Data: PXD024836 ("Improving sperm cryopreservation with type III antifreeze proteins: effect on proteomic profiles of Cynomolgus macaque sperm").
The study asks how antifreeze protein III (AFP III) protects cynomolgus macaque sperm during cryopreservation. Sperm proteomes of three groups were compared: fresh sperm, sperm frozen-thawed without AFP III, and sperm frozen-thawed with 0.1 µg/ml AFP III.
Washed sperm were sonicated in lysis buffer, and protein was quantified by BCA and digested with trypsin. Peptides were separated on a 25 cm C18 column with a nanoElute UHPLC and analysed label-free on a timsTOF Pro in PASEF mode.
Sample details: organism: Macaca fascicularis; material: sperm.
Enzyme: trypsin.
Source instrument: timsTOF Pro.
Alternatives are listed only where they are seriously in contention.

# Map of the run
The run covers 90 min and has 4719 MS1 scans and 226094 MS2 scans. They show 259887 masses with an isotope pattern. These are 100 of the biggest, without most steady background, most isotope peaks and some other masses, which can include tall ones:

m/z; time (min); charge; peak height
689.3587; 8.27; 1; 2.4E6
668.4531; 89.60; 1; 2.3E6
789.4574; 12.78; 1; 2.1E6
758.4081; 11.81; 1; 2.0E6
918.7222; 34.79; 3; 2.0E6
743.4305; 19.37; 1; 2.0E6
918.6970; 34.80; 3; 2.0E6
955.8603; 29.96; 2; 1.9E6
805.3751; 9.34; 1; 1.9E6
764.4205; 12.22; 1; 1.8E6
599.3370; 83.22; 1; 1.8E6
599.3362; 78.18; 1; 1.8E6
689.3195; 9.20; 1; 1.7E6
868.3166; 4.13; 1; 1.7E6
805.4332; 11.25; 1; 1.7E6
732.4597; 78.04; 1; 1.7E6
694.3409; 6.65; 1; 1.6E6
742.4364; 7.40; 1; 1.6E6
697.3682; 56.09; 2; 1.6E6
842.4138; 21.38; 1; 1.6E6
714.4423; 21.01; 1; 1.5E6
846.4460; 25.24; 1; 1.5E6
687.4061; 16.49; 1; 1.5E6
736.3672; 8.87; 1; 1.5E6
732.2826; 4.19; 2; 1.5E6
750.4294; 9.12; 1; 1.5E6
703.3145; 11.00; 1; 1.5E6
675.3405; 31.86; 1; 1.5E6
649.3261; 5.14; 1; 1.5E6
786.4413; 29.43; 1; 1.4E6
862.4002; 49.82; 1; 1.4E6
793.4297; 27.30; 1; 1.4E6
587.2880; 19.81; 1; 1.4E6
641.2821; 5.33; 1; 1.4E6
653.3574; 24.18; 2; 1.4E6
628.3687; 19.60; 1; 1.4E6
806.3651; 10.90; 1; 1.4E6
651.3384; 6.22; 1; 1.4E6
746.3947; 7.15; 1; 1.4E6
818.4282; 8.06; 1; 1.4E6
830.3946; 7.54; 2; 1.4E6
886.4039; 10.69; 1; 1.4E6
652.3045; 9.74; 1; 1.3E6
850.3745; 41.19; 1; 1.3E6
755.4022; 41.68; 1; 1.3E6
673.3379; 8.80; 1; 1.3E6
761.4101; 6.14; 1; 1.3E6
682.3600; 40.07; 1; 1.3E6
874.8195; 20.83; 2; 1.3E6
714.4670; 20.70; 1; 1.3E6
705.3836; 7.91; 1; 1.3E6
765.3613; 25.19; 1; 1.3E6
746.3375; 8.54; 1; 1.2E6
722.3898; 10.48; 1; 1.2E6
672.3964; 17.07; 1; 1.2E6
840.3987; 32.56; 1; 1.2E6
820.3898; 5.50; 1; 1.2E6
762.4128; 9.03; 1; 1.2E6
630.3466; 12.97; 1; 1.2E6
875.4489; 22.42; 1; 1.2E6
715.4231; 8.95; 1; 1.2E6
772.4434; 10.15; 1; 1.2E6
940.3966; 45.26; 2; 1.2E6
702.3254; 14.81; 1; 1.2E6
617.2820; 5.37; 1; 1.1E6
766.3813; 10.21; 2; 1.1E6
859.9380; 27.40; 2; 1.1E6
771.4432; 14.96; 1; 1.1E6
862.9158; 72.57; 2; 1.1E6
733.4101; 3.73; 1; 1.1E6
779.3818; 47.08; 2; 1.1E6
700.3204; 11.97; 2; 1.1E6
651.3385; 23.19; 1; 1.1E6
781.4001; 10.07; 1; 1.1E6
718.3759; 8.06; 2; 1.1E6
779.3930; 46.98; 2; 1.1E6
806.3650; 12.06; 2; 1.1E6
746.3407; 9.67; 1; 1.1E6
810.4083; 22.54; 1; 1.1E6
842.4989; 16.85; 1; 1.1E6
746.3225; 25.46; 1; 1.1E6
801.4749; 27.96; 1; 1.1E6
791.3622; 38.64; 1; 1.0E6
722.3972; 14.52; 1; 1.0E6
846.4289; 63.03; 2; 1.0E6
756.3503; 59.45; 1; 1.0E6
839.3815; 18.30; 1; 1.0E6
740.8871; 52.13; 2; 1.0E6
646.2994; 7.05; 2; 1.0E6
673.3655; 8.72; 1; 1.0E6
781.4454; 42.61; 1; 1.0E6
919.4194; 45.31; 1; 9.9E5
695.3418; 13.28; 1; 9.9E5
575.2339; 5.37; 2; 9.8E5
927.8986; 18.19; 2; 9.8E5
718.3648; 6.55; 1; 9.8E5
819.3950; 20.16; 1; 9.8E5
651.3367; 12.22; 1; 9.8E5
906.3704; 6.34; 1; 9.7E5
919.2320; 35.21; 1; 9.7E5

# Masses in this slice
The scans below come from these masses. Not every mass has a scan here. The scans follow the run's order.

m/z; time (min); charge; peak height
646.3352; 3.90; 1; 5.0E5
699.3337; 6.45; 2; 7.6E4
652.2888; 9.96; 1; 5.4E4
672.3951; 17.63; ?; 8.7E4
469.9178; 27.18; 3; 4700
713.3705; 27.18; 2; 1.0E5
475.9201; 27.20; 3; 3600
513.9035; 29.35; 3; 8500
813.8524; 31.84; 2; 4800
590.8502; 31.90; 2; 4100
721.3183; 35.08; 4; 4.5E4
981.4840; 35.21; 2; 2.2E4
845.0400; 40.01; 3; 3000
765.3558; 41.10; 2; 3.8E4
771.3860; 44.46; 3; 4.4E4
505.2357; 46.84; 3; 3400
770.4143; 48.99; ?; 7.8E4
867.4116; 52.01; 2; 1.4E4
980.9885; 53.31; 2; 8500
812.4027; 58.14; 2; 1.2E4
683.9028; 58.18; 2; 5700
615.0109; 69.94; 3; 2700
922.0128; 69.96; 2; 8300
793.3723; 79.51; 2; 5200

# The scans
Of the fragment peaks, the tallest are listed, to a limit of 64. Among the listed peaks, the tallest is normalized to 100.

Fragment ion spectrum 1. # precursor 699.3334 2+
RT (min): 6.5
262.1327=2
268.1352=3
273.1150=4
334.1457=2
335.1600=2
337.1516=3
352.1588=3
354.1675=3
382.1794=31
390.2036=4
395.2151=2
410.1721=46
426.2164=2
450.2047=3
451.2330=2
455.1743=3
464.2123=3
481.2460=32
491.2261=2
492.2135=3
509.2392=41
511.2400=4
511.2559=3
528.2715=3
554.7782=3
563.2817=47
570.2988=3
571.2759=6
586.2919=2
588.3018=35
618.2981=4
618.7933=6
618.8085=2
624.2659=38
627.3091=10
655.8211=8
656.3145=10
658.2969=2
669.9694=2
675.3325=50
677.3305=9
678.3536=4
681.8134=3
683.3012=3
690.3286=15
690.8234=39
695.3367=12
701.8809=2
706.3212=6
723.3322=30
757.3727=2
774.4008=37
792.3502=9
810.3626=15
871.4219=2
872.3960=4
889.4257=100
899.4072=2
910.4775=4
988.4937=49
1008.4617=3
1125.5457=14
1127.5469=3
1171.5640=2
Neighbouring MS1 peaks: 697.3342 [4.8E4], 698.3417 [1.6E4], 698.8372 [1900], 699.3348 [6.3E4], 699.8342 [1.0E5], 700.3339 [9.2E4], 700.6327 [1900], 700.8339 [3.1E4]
Sequence: SGQHVDVSPTSQR, 99%
What each peak is:
ion	m/z
y3+	390.2036
y5+	588.3018
y6+	675.3325
y7+	774.4008
y8+	889.4257
y9+	988.4937
y10+	1125.5457
y10++	563.2817
y11++	627.3091
y12++	655.8211
b3+	273.1150
b4+	410.1721
b5+	509.2392
b6+	624.2659
b7+	723.3322
b8+	810.3626
b10+	1008.4617
y5-NH3+	571.2759
y7-NH3+	757.3727
y8-H2O+	871.4219
y8-NH3+	872.3960
y11-H2O++	618.2981
y11-NH3++	618.7933
b5-H2O+	491.2261
b5-NH3+	492.2135
b8-H2O+	792.3502
a4+	382.1794
a5+	481.2460
a7+	695.3367
precursor-H2O++	690.3286
precursor-NH3++	690.8234
HVD internal	352.1588

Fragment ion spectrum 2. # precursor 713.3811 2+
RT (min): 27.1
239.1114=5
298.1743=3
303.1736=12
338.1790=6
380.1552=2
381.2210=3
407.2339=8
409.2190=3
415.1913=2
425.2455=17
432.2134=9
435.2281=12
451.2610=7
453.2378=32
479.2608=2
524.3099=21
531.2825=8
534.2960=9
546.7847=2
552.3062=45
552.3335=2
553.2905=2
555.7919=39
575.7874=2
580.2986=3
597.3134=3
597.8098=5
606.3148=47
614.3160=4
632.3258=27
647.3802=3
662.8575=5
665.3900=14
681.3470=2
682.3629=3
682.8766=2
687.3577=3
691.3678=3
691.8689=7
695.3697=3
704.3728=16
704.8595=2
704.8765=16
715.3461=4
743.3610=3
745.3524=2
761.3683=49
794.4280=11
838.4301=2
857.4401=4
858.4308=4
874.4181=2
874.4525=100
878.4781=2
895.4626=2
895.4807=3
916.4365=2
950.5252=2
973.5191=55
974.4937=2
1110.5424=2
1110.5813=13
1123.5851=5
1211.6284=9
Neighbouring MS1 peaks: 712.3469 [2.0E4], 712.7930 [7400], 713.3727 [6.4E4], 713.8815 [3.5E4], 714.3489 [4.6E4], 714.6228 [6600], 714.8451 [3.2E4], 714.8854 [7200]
Sequence: TLTHVLETVEQR, 99%
What each peak is:
ion	m/z
y2+	303.1736
y3+	432.2134
y4+	531.2825
y5+	632.3258
y6+	761.3683
y7+	874.4525
y8+	973.5191
y9+	1110.5813
y9++	555.7919
y10+	1211.6284
y10++	606.3148
y11++	662.8575
b4+	453.2378
b5+	552.3062
b6+	665.3900
b7+	794.4280
b8+	895.4807
b10+	1123.5851
y3-NH3+	415.1913
y5-H2O+	614.3160
y6-H2O+	743.3610
y9-H2O++	546.7847
y10-H2O++	597.3134
b3-H2O+	298.1743
b4-H2O+	435.2281
b5-H2O+	534.2960
b6-H2O+	647.3802
b10-H2O++	553.2905
a4+	425.2455
a5+	524.3099
precursor-H2O++	704.3728
precursor-NH3++	704.8595
TH internal	239.1114
THV internal	338.1790
LTHV internal	451.2610
precursor-H2O++ M+1	704.8765

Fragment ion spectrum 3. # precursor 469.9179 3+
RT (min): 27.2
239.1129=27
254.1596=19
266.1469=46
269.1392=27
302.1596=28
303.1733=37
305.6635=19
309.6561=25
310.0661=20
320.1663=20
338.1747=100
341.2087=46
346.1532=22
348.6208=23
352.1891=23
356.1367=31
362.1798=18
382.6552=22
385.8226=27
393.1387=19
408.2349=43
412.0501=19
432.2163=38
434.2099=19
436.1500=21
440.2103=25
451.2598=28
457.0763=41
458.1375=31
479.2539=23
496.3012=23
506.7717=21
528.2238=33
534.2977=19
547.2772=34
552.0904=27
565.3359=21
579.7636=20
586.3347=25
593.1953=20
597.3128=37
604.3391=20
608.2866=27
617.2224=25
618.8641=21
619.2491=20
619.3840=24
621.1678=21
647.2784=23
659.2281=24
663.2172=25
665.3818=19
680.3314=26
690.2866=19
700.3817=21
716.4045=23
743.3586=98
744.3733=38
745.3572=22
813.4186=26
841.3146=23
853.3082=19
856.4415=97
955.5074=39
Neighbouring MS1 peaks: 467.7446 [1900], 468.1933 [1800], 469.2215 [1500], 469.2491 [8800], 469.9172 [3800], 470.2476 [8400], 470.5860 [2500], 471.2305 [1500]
Compared with scan 2, the neutral mass is about 18.02 Da lighter. The peaks in common include scan 2's y2+ and y3+. Moved by the same mass, divided by the ion's charge: that scan's y6+ to 743.3586, y7+ to 856.4415, y8+ to 955.5074, y10++ to 597.3128.
Sequence: TLTHVLET(-h2o)VEQR, 55%; TLTHVLE(-h2o)TVEQR, 30%
What each peak is, assuming the first:
ion	m/z
y2+	303.1733
y3+	432.2163
y4++	266.1469
y6+	743.3586
y7+	856.4415
y8+	955.5074
y10++	597.3128
b5-H2O+	534.2977
T(-h2o)VEQ internal	440.2103
LTHV internal	451.2598
HVLE internal	479.2539

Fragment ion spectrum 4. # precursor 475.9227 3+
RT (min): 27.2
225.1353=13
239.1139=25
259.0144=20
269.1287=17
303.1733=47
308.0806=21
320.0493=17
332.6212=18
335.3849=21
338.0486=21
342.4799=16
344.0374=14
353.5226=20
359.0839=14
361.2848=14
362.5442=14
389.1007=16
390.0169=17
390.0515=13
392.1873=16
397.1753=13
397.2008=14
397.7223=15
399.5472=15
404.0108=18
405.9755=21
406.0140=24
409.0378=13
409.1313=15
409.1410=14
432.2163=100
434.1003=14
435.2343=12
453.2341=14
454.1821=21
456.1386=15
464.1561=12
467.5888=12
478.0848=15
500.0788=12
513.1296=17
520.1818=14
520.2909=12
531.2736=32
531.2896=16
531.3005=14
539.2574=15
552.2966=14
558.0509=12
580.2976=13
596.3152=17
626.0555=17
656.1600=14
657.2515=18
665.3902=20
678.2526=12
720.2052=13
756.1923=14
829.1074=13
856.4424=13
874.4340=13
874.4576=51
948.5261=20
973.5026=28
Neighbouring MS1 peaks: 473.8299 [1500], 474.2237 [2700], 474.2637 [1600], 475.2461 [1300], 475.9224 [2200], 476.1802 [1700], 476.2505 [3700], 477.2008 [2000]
Same neutral mass as scan 2, at another charge and at about the same time. The peaks in common include that scan's b4+, b6+, y2+, y3+, y4+ and y7+.
Sequence: TLTHVLETVEQR, 99%
What each peak is:
ion	m/z
y2+	303.1733
y3+	432.2163
y4+	531.2896
y7+	874.4576
b4+	453.2341
b6+	665.3902
b7++	397.7223
y7-H2O+	856.4424
b4-H2O+	435.2343

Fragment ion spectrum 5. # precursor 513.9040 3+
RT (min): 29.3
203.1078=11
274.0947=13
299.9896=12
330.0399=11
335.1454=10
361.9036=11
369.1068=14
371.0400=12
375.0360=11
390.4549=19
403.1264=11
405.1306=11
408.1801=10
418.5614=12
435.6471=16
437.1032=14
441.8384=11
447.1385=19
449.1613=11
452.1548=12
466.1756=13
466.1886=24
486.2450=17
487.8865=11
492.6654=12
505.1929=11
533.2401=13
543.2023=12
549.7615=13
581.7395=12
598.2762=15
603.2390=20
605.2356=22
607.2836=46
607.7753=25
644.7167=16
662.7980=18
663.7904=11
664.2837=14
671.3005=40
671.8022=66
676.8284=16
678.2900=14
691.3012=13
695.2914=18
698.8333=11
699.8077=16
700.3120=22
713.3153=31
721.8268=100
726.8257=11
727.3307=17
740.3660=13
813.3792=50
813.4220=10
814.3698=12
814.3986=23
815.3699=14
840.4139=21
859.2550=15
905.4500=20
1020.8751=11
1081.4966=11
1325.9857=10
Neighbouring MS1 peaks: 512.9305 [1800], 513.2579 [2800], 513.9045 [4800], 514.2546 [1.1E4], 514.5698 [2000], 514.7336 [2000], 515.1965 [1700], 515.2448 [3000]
Sequence: PTENERPIHMC(cam)R, 99%
What each peak is:
ion	m/z
y2+	335.1454
y3+	466.1886
y4+	603.2390
y6+	813.3792
y8++	549.7615
y10++	671.3005
y11++	721.8268
b6+	727.3307
y3-NH3+	449.1613
y8-NH3+	1081.4966
y9-NH3++	598.2762
y10-NH3++	662.7980
y11-NH3++	713.3153

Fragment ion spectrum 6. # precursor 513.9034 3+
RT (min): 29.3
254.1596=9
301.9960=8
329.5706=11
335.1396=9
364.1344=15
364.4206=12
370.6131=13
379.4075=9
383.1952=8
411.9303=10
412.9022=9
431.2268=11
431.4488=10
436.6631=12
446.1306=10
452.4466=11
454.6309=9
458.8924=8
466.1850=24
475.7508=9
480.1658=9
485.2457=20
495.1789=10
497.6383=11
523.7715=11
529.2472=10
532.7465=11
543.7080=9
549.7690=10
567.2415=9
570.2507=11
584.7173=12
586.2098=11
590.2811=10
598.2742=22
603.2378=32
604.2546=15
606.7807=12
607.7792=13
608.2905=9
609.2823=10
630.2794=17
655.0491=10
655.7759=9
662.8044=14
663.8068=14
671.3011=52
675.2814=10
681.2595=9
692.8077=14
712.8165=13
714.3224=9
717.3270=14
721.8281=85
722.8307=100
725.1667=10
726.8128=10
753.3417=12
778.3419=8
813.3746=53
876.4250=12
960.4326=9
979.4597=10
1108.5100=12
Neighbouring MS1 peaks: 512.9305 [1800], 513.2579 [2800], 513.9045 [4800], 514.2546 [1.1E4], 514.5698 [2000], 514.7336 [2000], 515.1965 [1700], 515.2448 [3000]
Same precursor as scan 5 and at about the same time. Shared peaks include scan 5's y2+, y3+, y4+, y6+, y8++, y10++ and y11++.
Sequence: PTENERPIHMC(cam)R, 99%
What each peak is:
ion	m/z
y2+	335.1396
y3+	466.1850
y4+	603.2378
y6+	813.3746
y7++	485.2457
y8++	549.7690
y9++	606.7807
y10++	671.3011
y11++	721.8281
y4-NH3+	586.2098
y9-NH3++	598.2742
y11-H2O++	712.8165
b9-NH3++	529.2472

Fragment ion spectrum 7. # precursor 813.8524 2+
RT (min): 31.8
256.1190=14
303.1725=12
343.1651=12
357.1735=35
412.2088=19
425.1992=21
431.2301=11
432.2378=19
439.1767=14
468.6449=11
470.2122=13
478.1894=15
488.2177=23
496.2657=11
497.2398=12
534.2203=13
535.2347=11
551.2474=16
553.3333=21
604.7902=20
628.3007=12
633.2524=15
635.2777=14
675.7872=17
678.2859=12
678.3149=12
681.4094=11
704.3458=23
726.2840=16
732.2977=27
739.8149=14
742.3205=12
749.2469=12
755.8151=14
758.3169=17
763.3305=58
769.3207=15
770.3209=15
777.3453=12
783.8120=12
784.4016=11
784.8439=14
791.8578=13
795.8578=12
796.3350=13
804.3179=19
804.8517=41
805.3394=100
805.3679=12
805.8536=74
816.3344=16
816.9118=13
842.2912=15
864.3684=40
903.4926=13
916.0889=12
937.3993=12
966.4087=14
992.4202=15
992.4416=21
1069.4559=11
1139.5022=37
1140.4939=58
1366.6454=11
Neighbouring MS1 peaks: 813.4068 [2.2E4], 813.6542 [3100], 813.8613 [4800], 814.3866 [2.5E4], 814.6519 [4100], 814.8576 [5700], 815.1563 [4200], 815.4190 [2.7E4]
Sequence: TPGTMFQC(cam)SWQQR, 99%
What each peak is:
ion	m/z
y2+	303.1725
y3+	431.2301
y5+	704.3458
y6+	864.3684
y7+	992.4416
y8+	1139.5022
b4+	357.1735
b5+	488.2177
b6+	635.2777
b7+	763.3305
b5-H2O+	470.2122
precursor-H2O++	804.8517
precursor-NH3++	805.3394

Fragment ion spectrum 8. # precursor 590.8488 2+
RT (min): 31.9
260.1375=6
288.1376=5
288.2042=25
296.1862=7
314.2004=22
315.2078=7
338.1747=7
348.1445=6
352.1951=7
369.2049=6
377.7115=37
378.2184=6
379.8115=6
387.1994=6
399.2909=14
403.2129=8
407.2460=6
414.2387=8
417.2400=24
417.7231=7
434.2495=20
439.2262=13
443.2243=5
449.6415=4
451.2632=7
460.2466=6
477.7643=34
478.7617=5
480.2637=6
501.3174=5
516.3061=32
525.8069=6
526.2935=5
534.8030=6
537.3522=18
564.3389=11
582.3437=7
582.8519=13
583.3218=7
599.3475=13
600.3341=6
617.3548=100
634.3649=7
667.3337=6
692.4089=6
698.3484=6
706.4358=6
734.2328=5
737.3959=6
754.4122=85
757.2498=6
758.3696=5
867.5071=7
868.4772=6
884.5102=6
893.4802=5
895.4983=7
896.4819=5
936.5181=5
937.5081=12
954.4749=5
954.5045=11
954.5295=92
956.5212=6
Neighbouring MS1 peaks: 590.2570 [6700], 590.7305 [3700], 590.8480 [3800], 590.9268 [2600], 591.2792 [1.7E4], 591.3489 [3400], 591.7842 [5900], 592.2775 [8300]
Sequence: LISLHTVELR, 99%
What each peak is:
ion	m/z
y2+	288.2042
y3+	417.2400
y4+	516.3061
y5+	617.3548
y6+	754.4122
y6++	377.7115
y7+	867.5071
y7++	434.2495
y8+	954.5295
y8++	477.7643
b3+	314.2004
b5+	564.3389
y5-H2O+	599.3475
y5-NH3+	600.3341
y6-NH3+	737.3959
y6-NH3++	369.2049
y8-H2O+	936.5181
y8-NH3+	937.5081
y9-NH3++	525.8069
precursor-NH3++	582.3437
LHT internal	352.1951
SLHT internal	439.2262
ISLH internal	451.2632

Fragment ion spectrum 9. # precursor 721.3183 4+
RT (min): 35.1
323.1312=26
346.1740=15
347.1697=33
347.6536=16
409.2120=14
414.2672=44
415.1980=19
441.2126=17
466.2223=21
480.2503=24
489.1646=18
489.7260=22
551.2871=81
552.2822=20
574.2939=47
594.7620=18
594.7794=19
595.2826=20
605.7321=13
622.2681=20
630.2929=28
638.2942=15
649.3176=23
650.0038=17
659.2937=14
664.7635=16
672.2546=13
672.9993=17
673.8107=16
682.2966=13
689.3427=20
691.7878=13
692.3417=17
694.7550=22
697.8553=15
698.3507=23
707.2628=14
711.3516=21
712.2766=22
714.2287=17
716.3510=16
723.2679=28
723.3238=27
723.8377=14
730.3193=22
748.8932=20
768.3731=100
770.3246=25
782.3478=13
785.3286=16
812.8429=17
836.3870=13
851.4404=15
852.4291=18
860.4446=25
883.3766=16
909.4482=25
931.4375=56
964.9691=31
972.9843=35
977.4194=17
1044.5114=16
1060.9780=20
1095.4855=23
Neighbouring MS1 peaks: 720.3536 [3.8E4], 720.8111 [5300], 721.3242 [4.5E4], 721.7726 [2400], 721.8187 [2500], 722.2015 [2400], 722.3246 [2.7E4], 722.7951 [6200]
Sequence: unassigned

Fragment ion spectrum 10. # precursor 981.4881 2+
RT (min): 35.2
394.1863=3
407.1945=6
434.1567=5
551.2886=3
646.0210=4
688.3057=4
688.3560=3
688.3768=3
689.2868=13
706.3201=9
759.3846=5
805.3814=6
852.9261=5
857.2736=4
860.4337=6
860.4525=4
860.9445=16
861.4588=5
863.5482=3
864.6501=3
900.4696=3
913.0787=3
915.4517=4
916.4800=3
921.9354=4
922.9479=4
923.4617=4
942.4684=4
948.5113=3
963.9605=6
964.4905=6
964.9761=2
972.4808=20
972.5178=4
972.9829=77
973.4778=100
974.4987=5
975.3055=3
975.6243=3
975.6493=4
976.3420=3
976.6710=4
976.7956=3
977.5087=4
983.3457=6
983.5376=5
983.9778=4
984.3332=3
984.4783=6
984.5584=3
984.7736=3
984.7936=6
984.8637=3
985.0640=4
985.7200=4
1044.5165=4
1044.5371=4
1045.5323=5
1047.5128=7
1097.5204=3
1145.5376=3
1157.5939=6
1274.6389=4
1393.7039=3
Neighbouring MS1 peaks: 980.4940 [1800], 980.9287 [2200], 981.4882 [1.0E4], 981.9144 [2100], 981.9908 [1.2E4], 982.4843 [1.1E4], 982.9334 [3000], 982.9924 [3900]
Sequence: QNPQTHVIENLHAAAYR, 85%
What each peak is:
ion	m/z
y5+	551.2886
y6+	688.3560
y9+	1044.5165
y10+	1157.5939
y15++	860.4525
b6+	706.3201
b7+	805.3814
b9+	1047.5128
b11+	1274.6389
b6-H2O+	688.3057
b6-NH3+	689.2868
b8-H2O+	900.4696
b12-H2O+	1393.7039
precursor-H2O++	972.4808
precursor-NH3++	972.9829
precursor-NH3++ M+1	973.4778

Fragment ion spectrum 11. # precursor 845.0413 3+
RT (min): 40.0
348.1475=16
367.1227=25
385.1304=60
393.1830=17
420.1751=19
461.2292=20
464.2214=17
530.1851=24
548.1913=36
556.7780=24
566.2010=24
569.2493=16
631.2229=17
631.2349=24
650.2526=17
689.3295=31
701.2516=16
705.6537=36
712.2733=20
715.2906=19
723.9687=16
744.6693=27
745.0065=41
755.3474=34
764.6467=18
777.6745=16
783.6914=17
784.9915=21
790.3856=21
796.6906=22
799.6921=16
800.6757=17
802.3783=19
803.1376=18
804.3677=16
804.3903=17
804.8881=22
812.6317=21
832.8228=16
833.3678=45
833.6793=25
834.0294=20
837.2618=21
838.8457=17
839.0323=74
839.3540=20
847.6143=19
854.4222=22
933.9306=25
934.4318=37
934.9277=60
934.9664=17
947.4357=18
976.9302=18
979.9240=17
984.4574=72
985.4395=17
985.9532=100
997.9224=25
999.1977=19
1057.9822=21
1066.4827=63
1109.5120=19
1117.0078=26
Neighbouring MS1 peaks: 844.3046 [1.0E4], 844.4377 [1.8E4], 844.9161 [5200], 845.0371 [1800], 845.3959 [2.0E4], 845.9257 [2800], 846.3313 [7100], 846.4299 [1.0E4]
Sequence: EGDTYTC(cam)VVMHEALHNHYTQK, 80%
What each peak is:
ion	m/z
y6+	790.3856
y7++	464.2214
y11++	689.3295
y13++	804.3903
y15++	933.9306
y16++	984.4574
b5+	566.2010
b17++	997.9224
b4-H2O+	385.1304
b5-H2O+	548.1913
precursor-H2O+++	839.0323
precursor-NH3+++	839.3540
y13++ M+1	804.8881
y15++ M+1	934.4318
y15++ M+2	934.9277

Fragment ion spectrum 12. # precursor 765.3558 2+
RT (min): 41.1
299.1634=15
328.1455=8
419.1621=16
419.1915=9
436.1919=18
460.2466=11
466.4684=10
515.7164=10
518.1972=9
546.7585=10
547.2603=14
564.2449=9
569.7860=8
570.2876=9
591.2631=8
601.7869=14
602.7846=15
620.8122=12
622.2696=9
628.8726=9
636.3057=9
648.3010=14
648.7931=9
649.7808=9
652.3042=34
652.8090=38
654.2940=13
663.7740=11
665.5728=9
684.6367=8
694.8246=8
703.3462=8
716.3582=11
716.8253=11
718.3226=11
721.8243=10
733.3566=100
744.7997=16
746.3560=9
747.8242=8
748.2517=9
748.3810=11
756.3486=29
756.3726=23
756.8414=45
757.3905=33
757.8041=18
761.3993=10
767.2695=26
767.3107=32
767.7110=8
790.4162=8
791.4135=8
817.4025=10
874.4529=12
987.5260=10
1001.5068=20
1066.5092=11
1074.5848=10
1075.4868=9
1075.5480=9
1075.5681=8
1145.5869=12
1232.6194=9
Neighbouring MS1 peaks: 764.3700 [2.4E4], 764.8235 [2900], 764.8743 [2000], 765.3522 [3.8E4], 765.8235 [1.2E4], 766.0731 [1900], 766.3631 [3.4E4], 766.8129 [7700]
Sequence: PETHQM(ox)LLQTC(cam)R, 80%
What each peak is:
ion	m/z
y3+	436.1919
y4+	564.2449
y6+	790.4162
y9++	601.7869
y10++	652.3042
y11++	716.8253
b3+	328.1455
y3-NH3+	419.1621
y8-CH4SO+	1001.5068
y9-CH4SO++	569.7860
precursor-CH4SO++	733.3566
precursor-H2O++	756.3486
precursor-NH3++	756.8414
y9-CH4SO++ M+1	570.2876
y10++ M+1	652.8090
y6+ M+1	791.4135

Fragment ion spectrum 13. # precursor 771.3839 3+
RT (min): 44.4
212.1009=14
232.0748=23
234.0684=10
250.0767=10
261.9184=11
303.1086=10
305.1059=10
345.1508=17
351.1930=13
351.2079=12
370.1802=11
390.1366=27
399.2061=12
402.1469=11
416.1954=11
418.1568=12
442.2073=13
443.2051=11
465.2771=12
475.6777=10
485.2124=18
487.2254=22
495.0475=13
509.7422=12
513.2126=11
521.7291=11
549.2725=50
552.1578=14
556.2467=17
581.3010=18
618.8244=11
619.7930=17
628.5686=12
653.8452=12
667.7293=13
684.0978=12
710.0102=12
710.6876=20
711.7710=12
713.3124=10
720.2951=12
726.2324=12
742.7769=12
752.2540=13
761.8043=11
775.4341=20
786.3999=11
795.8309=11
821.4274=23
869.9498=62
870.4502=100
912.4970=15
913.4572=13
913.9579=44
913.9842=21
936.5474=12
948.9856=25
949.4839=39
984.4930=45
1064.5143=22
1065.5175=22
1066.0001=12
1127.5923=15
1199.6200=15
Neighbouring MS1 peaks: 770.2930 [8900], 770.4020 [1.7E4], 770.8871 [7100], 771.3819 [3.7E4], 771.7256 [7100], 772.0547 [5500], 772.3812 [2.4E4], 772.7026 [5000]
Sequence: IAC(cam)AASPAIC(cam)VANTHLLYNPR, 99%
What each peak is:
ion	m/z
y4+	549.2725
y6+	775.4341
y7+	912.4970
y9+	1127.5923
y14++	821.4274
y15++	869.9498
y16++	913.4572
y17++	948.9856
y18++	984.4930
y19++	1064.5143
y19+++	710.0102
b3+	345.1508
b4+	416.1954
b5+	487.2254
b6-H2O+	556.2467
AC(cam)A internal	303.1086
PAIC(cam) internal	442.2073
THLL internal	465.2771
y15++ M+1	870.4502
y17++ M+1	949.4839

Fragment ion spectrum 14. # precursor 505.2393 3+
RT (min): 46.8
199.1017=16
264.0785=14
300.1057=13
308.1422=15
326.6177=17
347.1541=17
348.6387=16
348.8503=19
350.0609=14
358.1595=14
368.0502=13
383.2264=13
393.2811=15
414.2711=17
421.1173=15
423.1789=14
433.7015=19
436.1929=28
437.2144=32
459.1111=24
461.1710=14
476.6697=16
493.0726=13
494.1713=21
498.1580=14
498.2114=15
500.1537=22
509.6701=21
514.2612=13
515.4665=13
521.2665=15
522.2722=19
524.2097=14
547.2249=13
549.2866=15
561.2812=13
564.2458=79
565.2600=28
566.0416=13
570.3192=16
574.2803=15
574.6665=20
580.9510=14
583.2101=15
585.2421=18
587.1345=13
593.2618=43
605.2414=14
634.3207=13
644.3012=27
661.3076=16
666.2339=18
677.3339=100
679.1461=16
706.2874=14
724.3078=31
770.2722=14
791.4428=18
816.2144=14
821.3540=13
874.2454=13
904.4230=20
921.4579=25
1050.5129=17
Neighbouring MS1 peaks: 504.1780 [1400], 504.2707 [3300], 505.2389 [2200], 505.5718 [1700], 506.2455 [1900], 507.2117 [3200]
Sequence: PETHQMLLQTC(cam)R, 85%
What each peak is:
ion	m/z
y3+	436.1929
y4+	564.2458
y5+	677.3339
y7+	921.4579
b5+	593.2618
b6+	724.3078
y4-NH3+	547.2249
y7-NH3+	904.4230
b6-H2O+	706.2874
THQM internal	498.2114

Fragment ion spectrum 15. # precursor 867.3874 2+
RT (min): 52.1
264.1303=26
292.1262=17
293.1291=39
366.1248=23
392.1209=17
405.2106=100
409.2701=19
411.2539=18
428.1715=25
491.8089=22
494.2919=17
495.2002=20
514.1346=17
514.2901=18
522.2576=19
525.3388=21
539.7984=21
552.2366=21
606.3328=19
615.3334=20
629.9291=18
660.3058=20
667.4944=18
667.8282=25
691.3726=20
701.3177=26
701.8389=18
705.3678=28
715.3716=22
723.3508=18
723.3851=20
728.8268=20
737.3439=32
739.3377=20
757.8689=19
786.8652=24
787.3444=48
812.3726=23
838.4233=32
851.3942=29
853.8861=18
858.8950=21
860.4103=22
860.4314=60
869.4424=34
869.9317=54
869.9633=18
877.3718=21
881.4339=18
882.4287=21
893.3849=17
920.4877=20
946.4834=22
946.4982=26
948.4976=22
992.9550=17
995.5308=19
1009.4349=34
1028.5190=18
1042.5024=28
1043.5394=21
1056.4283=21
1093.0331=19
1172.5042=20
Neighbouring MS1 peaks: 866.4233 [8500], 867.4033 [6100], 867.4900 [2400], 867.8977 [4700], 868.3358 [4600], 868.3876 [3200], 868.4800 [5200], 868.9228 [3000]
Sequence: no reliable match

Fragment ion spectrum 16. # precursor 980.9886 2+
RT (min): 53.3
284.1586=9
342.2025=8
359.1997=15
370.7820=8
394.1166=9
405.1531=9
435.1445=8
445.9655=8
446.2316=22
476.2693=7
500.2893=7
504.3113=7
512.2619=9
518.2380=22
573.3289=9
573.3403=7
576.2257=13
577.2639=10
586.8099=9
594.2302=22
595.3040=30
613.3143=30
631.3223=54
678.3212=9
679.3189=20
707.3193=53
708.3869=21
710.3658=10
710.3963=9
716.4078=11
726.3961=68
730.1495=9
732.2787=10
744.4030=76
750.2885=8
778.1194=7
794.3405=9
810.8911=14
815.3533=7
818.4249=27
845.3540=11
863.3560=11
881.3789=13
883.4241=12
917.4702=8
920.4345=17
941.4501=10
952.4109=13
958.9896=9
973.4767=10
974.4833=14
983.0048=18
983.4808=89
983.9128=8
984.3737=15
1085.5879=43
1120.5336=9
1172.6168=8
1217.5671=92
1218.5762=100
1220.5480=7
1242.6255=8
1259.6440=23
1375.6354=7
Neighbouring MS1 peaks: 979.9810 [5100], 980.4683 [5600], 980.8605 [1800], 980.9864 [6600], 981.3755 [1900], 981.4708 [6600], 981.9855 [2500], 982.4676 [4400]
Sequence: LLDTSTIPAEELTMSPSR, 90%
What each peak is:
ion	m/z
y3+	359.1997
y4+	446.2316
y5+	577.2639
y6+	678.3212
y8+	920.4345
y10+	1120.5336
y11+	1217.5671
b3+	342.2025
b6+	631.3223
b7+	744.4030
b5-H2O+	512.2619
b6-H2O+	613.3143
b7-H2O+	726.3961
a7+	716.4078
y11+ M+1	1218.5762

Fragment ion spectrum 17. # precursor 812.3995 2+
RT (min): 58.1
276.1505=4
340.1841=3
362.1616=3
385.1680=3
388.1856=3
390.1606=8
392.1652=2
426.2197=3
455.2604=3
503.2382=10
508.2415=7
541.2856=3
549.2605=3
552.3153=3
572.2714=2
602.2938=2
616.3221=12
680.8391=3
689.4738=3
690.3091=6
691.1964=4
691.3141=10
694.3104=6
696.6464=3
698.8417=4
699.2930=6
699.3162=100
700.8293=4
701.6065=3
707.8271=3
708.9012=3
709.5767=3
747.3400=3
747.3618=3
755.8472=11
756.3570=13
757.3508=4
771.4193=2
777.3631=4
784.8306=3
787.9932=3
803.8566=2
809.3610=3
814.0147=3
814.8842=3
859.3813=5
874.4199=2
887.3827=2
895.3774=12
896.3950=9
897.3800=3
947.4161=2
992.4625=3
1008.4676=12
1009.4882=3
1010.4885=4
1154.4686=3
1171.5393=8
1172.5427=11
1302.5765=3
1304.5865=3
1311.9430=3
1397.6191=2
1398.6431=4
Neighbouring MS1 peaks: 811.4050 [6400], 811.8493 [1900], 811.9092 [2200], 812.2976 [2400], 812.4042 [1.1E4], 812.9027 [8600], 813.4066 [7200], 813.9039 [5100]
Sequence: ILPEYLSNWTMEK, 99%
What each peak is:
ion	m/z
y2+	276.1505
y4+	508.2415
y5+	694.3104
y7+	895.3774
y8+	1008.4676
y9+	1171.5393
y11+	1397.6191
y11++	699.3162
y12++	755.8472
b5+	616.3221
y3-NH3+	390.1606
y11-H2O++	690.3091
y12-NH3++	747.3400
LPE internal	340.1841

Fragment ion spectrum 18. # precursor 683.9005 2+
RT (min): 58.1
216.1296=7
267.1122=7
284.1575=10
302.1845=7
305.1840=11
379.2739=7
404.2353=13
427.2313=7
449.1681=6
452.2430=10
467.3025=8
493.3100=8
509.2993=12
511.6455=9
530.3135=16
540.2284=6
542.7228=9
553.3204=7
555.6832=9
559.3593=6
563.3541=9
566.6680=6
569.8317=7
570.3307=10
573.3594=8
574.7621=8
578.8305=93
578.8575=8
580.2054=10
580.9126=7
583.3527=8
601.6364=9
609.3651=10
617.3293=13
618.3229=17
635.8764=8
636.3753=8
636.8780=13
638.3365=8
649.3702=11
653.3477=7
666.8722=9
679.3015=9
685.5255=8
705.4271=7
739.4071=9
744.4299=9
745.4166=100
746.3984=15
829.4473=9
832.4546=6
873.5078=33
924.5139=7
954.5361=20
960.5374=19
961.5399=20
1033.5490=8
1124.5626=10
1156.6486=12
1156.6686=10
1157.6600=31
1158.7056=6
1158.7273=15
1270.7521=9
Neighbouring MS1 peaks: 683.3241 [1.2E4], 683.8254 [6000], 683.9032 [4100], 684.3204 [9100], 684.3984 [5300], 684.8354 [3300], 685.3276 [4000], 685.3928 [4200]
Sequence: PIPVSKPPVFTGK, 99%
What each peak is:
ion	m/z
y3+	305.1840
y4+	452.2430
y7+	745.4166
y8+	873.5078
y9+	960.5374
y10++	530.3135
y11+	1156.6686
y11++	578.8305
y11-H2O++	569.8317
y11-NH3++	570.3307
PVS internal	284.1575
PVSKP internal	509.2993
y9+ M+1	961.5399

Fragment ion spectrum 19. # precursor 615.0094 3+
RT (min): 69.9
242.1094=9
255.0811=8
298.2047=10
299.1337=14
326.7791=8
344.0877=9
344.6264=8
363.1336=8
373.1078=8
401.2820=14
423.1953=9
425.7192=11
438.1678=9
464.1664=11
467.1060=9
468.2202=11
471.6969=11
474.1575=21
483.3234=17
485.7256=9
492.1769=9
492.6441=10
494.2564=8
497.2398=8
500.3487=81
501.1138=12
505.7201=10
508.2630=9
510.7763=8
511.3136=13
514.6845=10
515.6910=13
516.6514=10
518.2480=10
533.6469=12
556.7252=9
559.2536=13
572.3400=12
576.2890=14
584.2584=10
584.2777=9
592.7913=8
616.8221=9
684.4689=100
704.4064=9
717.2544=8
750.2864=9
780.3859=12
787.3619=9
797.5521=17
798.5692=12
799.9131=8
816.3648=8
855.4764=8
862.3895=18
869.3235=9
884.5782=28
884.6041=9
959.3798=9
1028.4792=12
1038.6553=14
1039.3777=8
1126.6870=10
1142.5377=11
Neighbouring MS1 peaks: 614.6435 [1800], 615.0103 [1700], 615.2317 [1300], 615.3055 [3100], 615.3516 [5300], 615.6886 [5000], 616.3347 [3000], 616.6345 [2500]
Sequence: LIENM(ox)TSGPSLALVLLR, 90%
What each peak is:
ion	m/z
y3+	401.2820
y4+	500.3487
y6+	684.4689
y7+	797.5521
y8+	884.5782
y10+	1038.6553
b8+	862.3895
y4-NH3+	483.3234
y10-NH3++	511.3136
b7-H2O+	787.3619
b11-NH3+	1142.5377
SGP internal	242.1094

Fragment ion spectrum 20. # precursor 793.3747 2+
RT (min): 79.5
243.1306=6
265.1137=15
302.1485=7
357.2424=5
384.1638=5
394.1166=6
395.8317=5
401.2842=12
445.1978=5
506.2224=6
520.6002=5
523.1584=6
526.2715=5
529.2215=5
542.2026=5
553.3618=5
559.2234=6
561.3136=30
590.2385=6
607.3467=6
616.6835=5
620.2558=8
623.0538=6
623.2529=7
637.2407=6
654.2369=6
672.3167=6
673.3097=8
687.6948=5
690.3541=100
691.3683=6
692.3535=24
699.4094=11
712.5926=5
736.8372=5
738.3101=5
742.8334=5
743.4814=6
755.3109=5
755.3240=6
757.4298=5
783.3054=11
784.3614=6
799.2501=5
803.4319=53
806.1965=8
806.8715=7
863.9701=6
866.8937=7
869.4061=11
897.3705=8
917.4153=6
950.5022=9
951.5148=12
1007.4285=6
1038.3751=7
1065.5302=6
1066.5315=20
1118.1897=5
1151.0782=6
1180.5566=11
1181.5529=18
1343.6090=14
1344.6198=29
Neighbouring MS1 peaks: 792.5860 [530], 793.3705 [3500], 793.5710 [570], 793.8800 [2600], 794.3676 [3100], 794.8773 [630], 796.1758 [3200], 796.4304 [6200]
Sequence: IEYDDFIEC(cam)LLR, 99%
What each peak is:
ion	m/z
y3+	401.2842
y4+	561.3136
y5+	690.3541
y6+	803.4319
y7+	950.5022
y8+	1065.5302
y9+	1180.5566
y10+	1343.6090
y10++	672.3167
y11++	736.8372
b2+	243.1306
b6+	783.3054
b8-H2O+	1007.4285
precursor-H2O++	784.3614
EYDD internal	523.1584

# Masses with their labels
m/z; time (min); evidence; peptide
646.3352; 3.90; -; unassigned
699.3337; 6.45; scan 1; SGQHVDVSPTSQR
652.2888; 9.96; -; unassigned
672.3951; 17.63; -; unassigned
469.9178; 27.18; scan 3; TLTHVLET(-h2o)VEQR (site uncertain)
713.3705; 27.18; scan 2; TLTHVLETVEQR
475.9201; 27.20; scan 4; TLTHVLETVEQR
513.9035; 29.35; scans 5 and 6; PTENERPIHMC(cam)R
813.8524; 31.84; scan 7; TPGTMFQC(cam)SWQQR
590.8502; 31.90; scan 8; LISLHTVELR
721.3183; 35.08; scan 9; unassigned
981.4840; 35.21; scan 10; QNPQTHVIENLHAAAYR
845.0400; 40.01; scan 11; EGDTYTC(cam)VVMHEALHNHYTQK (uncertain)
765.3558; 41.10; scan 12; PETHQM(ox)LLQTC(cam)R (uncertain)
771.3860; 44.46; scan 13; IAC(cam)AASPAIC(cam)VANTHLLYNPR
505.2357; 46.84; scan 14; PETHQMLLQTC(cam)R
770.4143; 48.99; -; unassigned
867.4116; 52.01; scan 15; unassigned
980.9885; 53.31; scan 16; LLDTSTIPAEELTMSPSR
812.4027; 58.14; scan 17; ILPEYLSNWTMEK
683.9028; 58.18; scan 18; PIPVSKPPVFTGK
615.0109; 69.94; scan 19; LIENM(ox)TSGPSLALVLLR
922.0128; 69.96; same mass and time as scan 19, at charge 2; LIENM(ox)TSGPSLALVLLR
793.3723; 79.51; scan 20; IEYDDFIEC(cam)LLR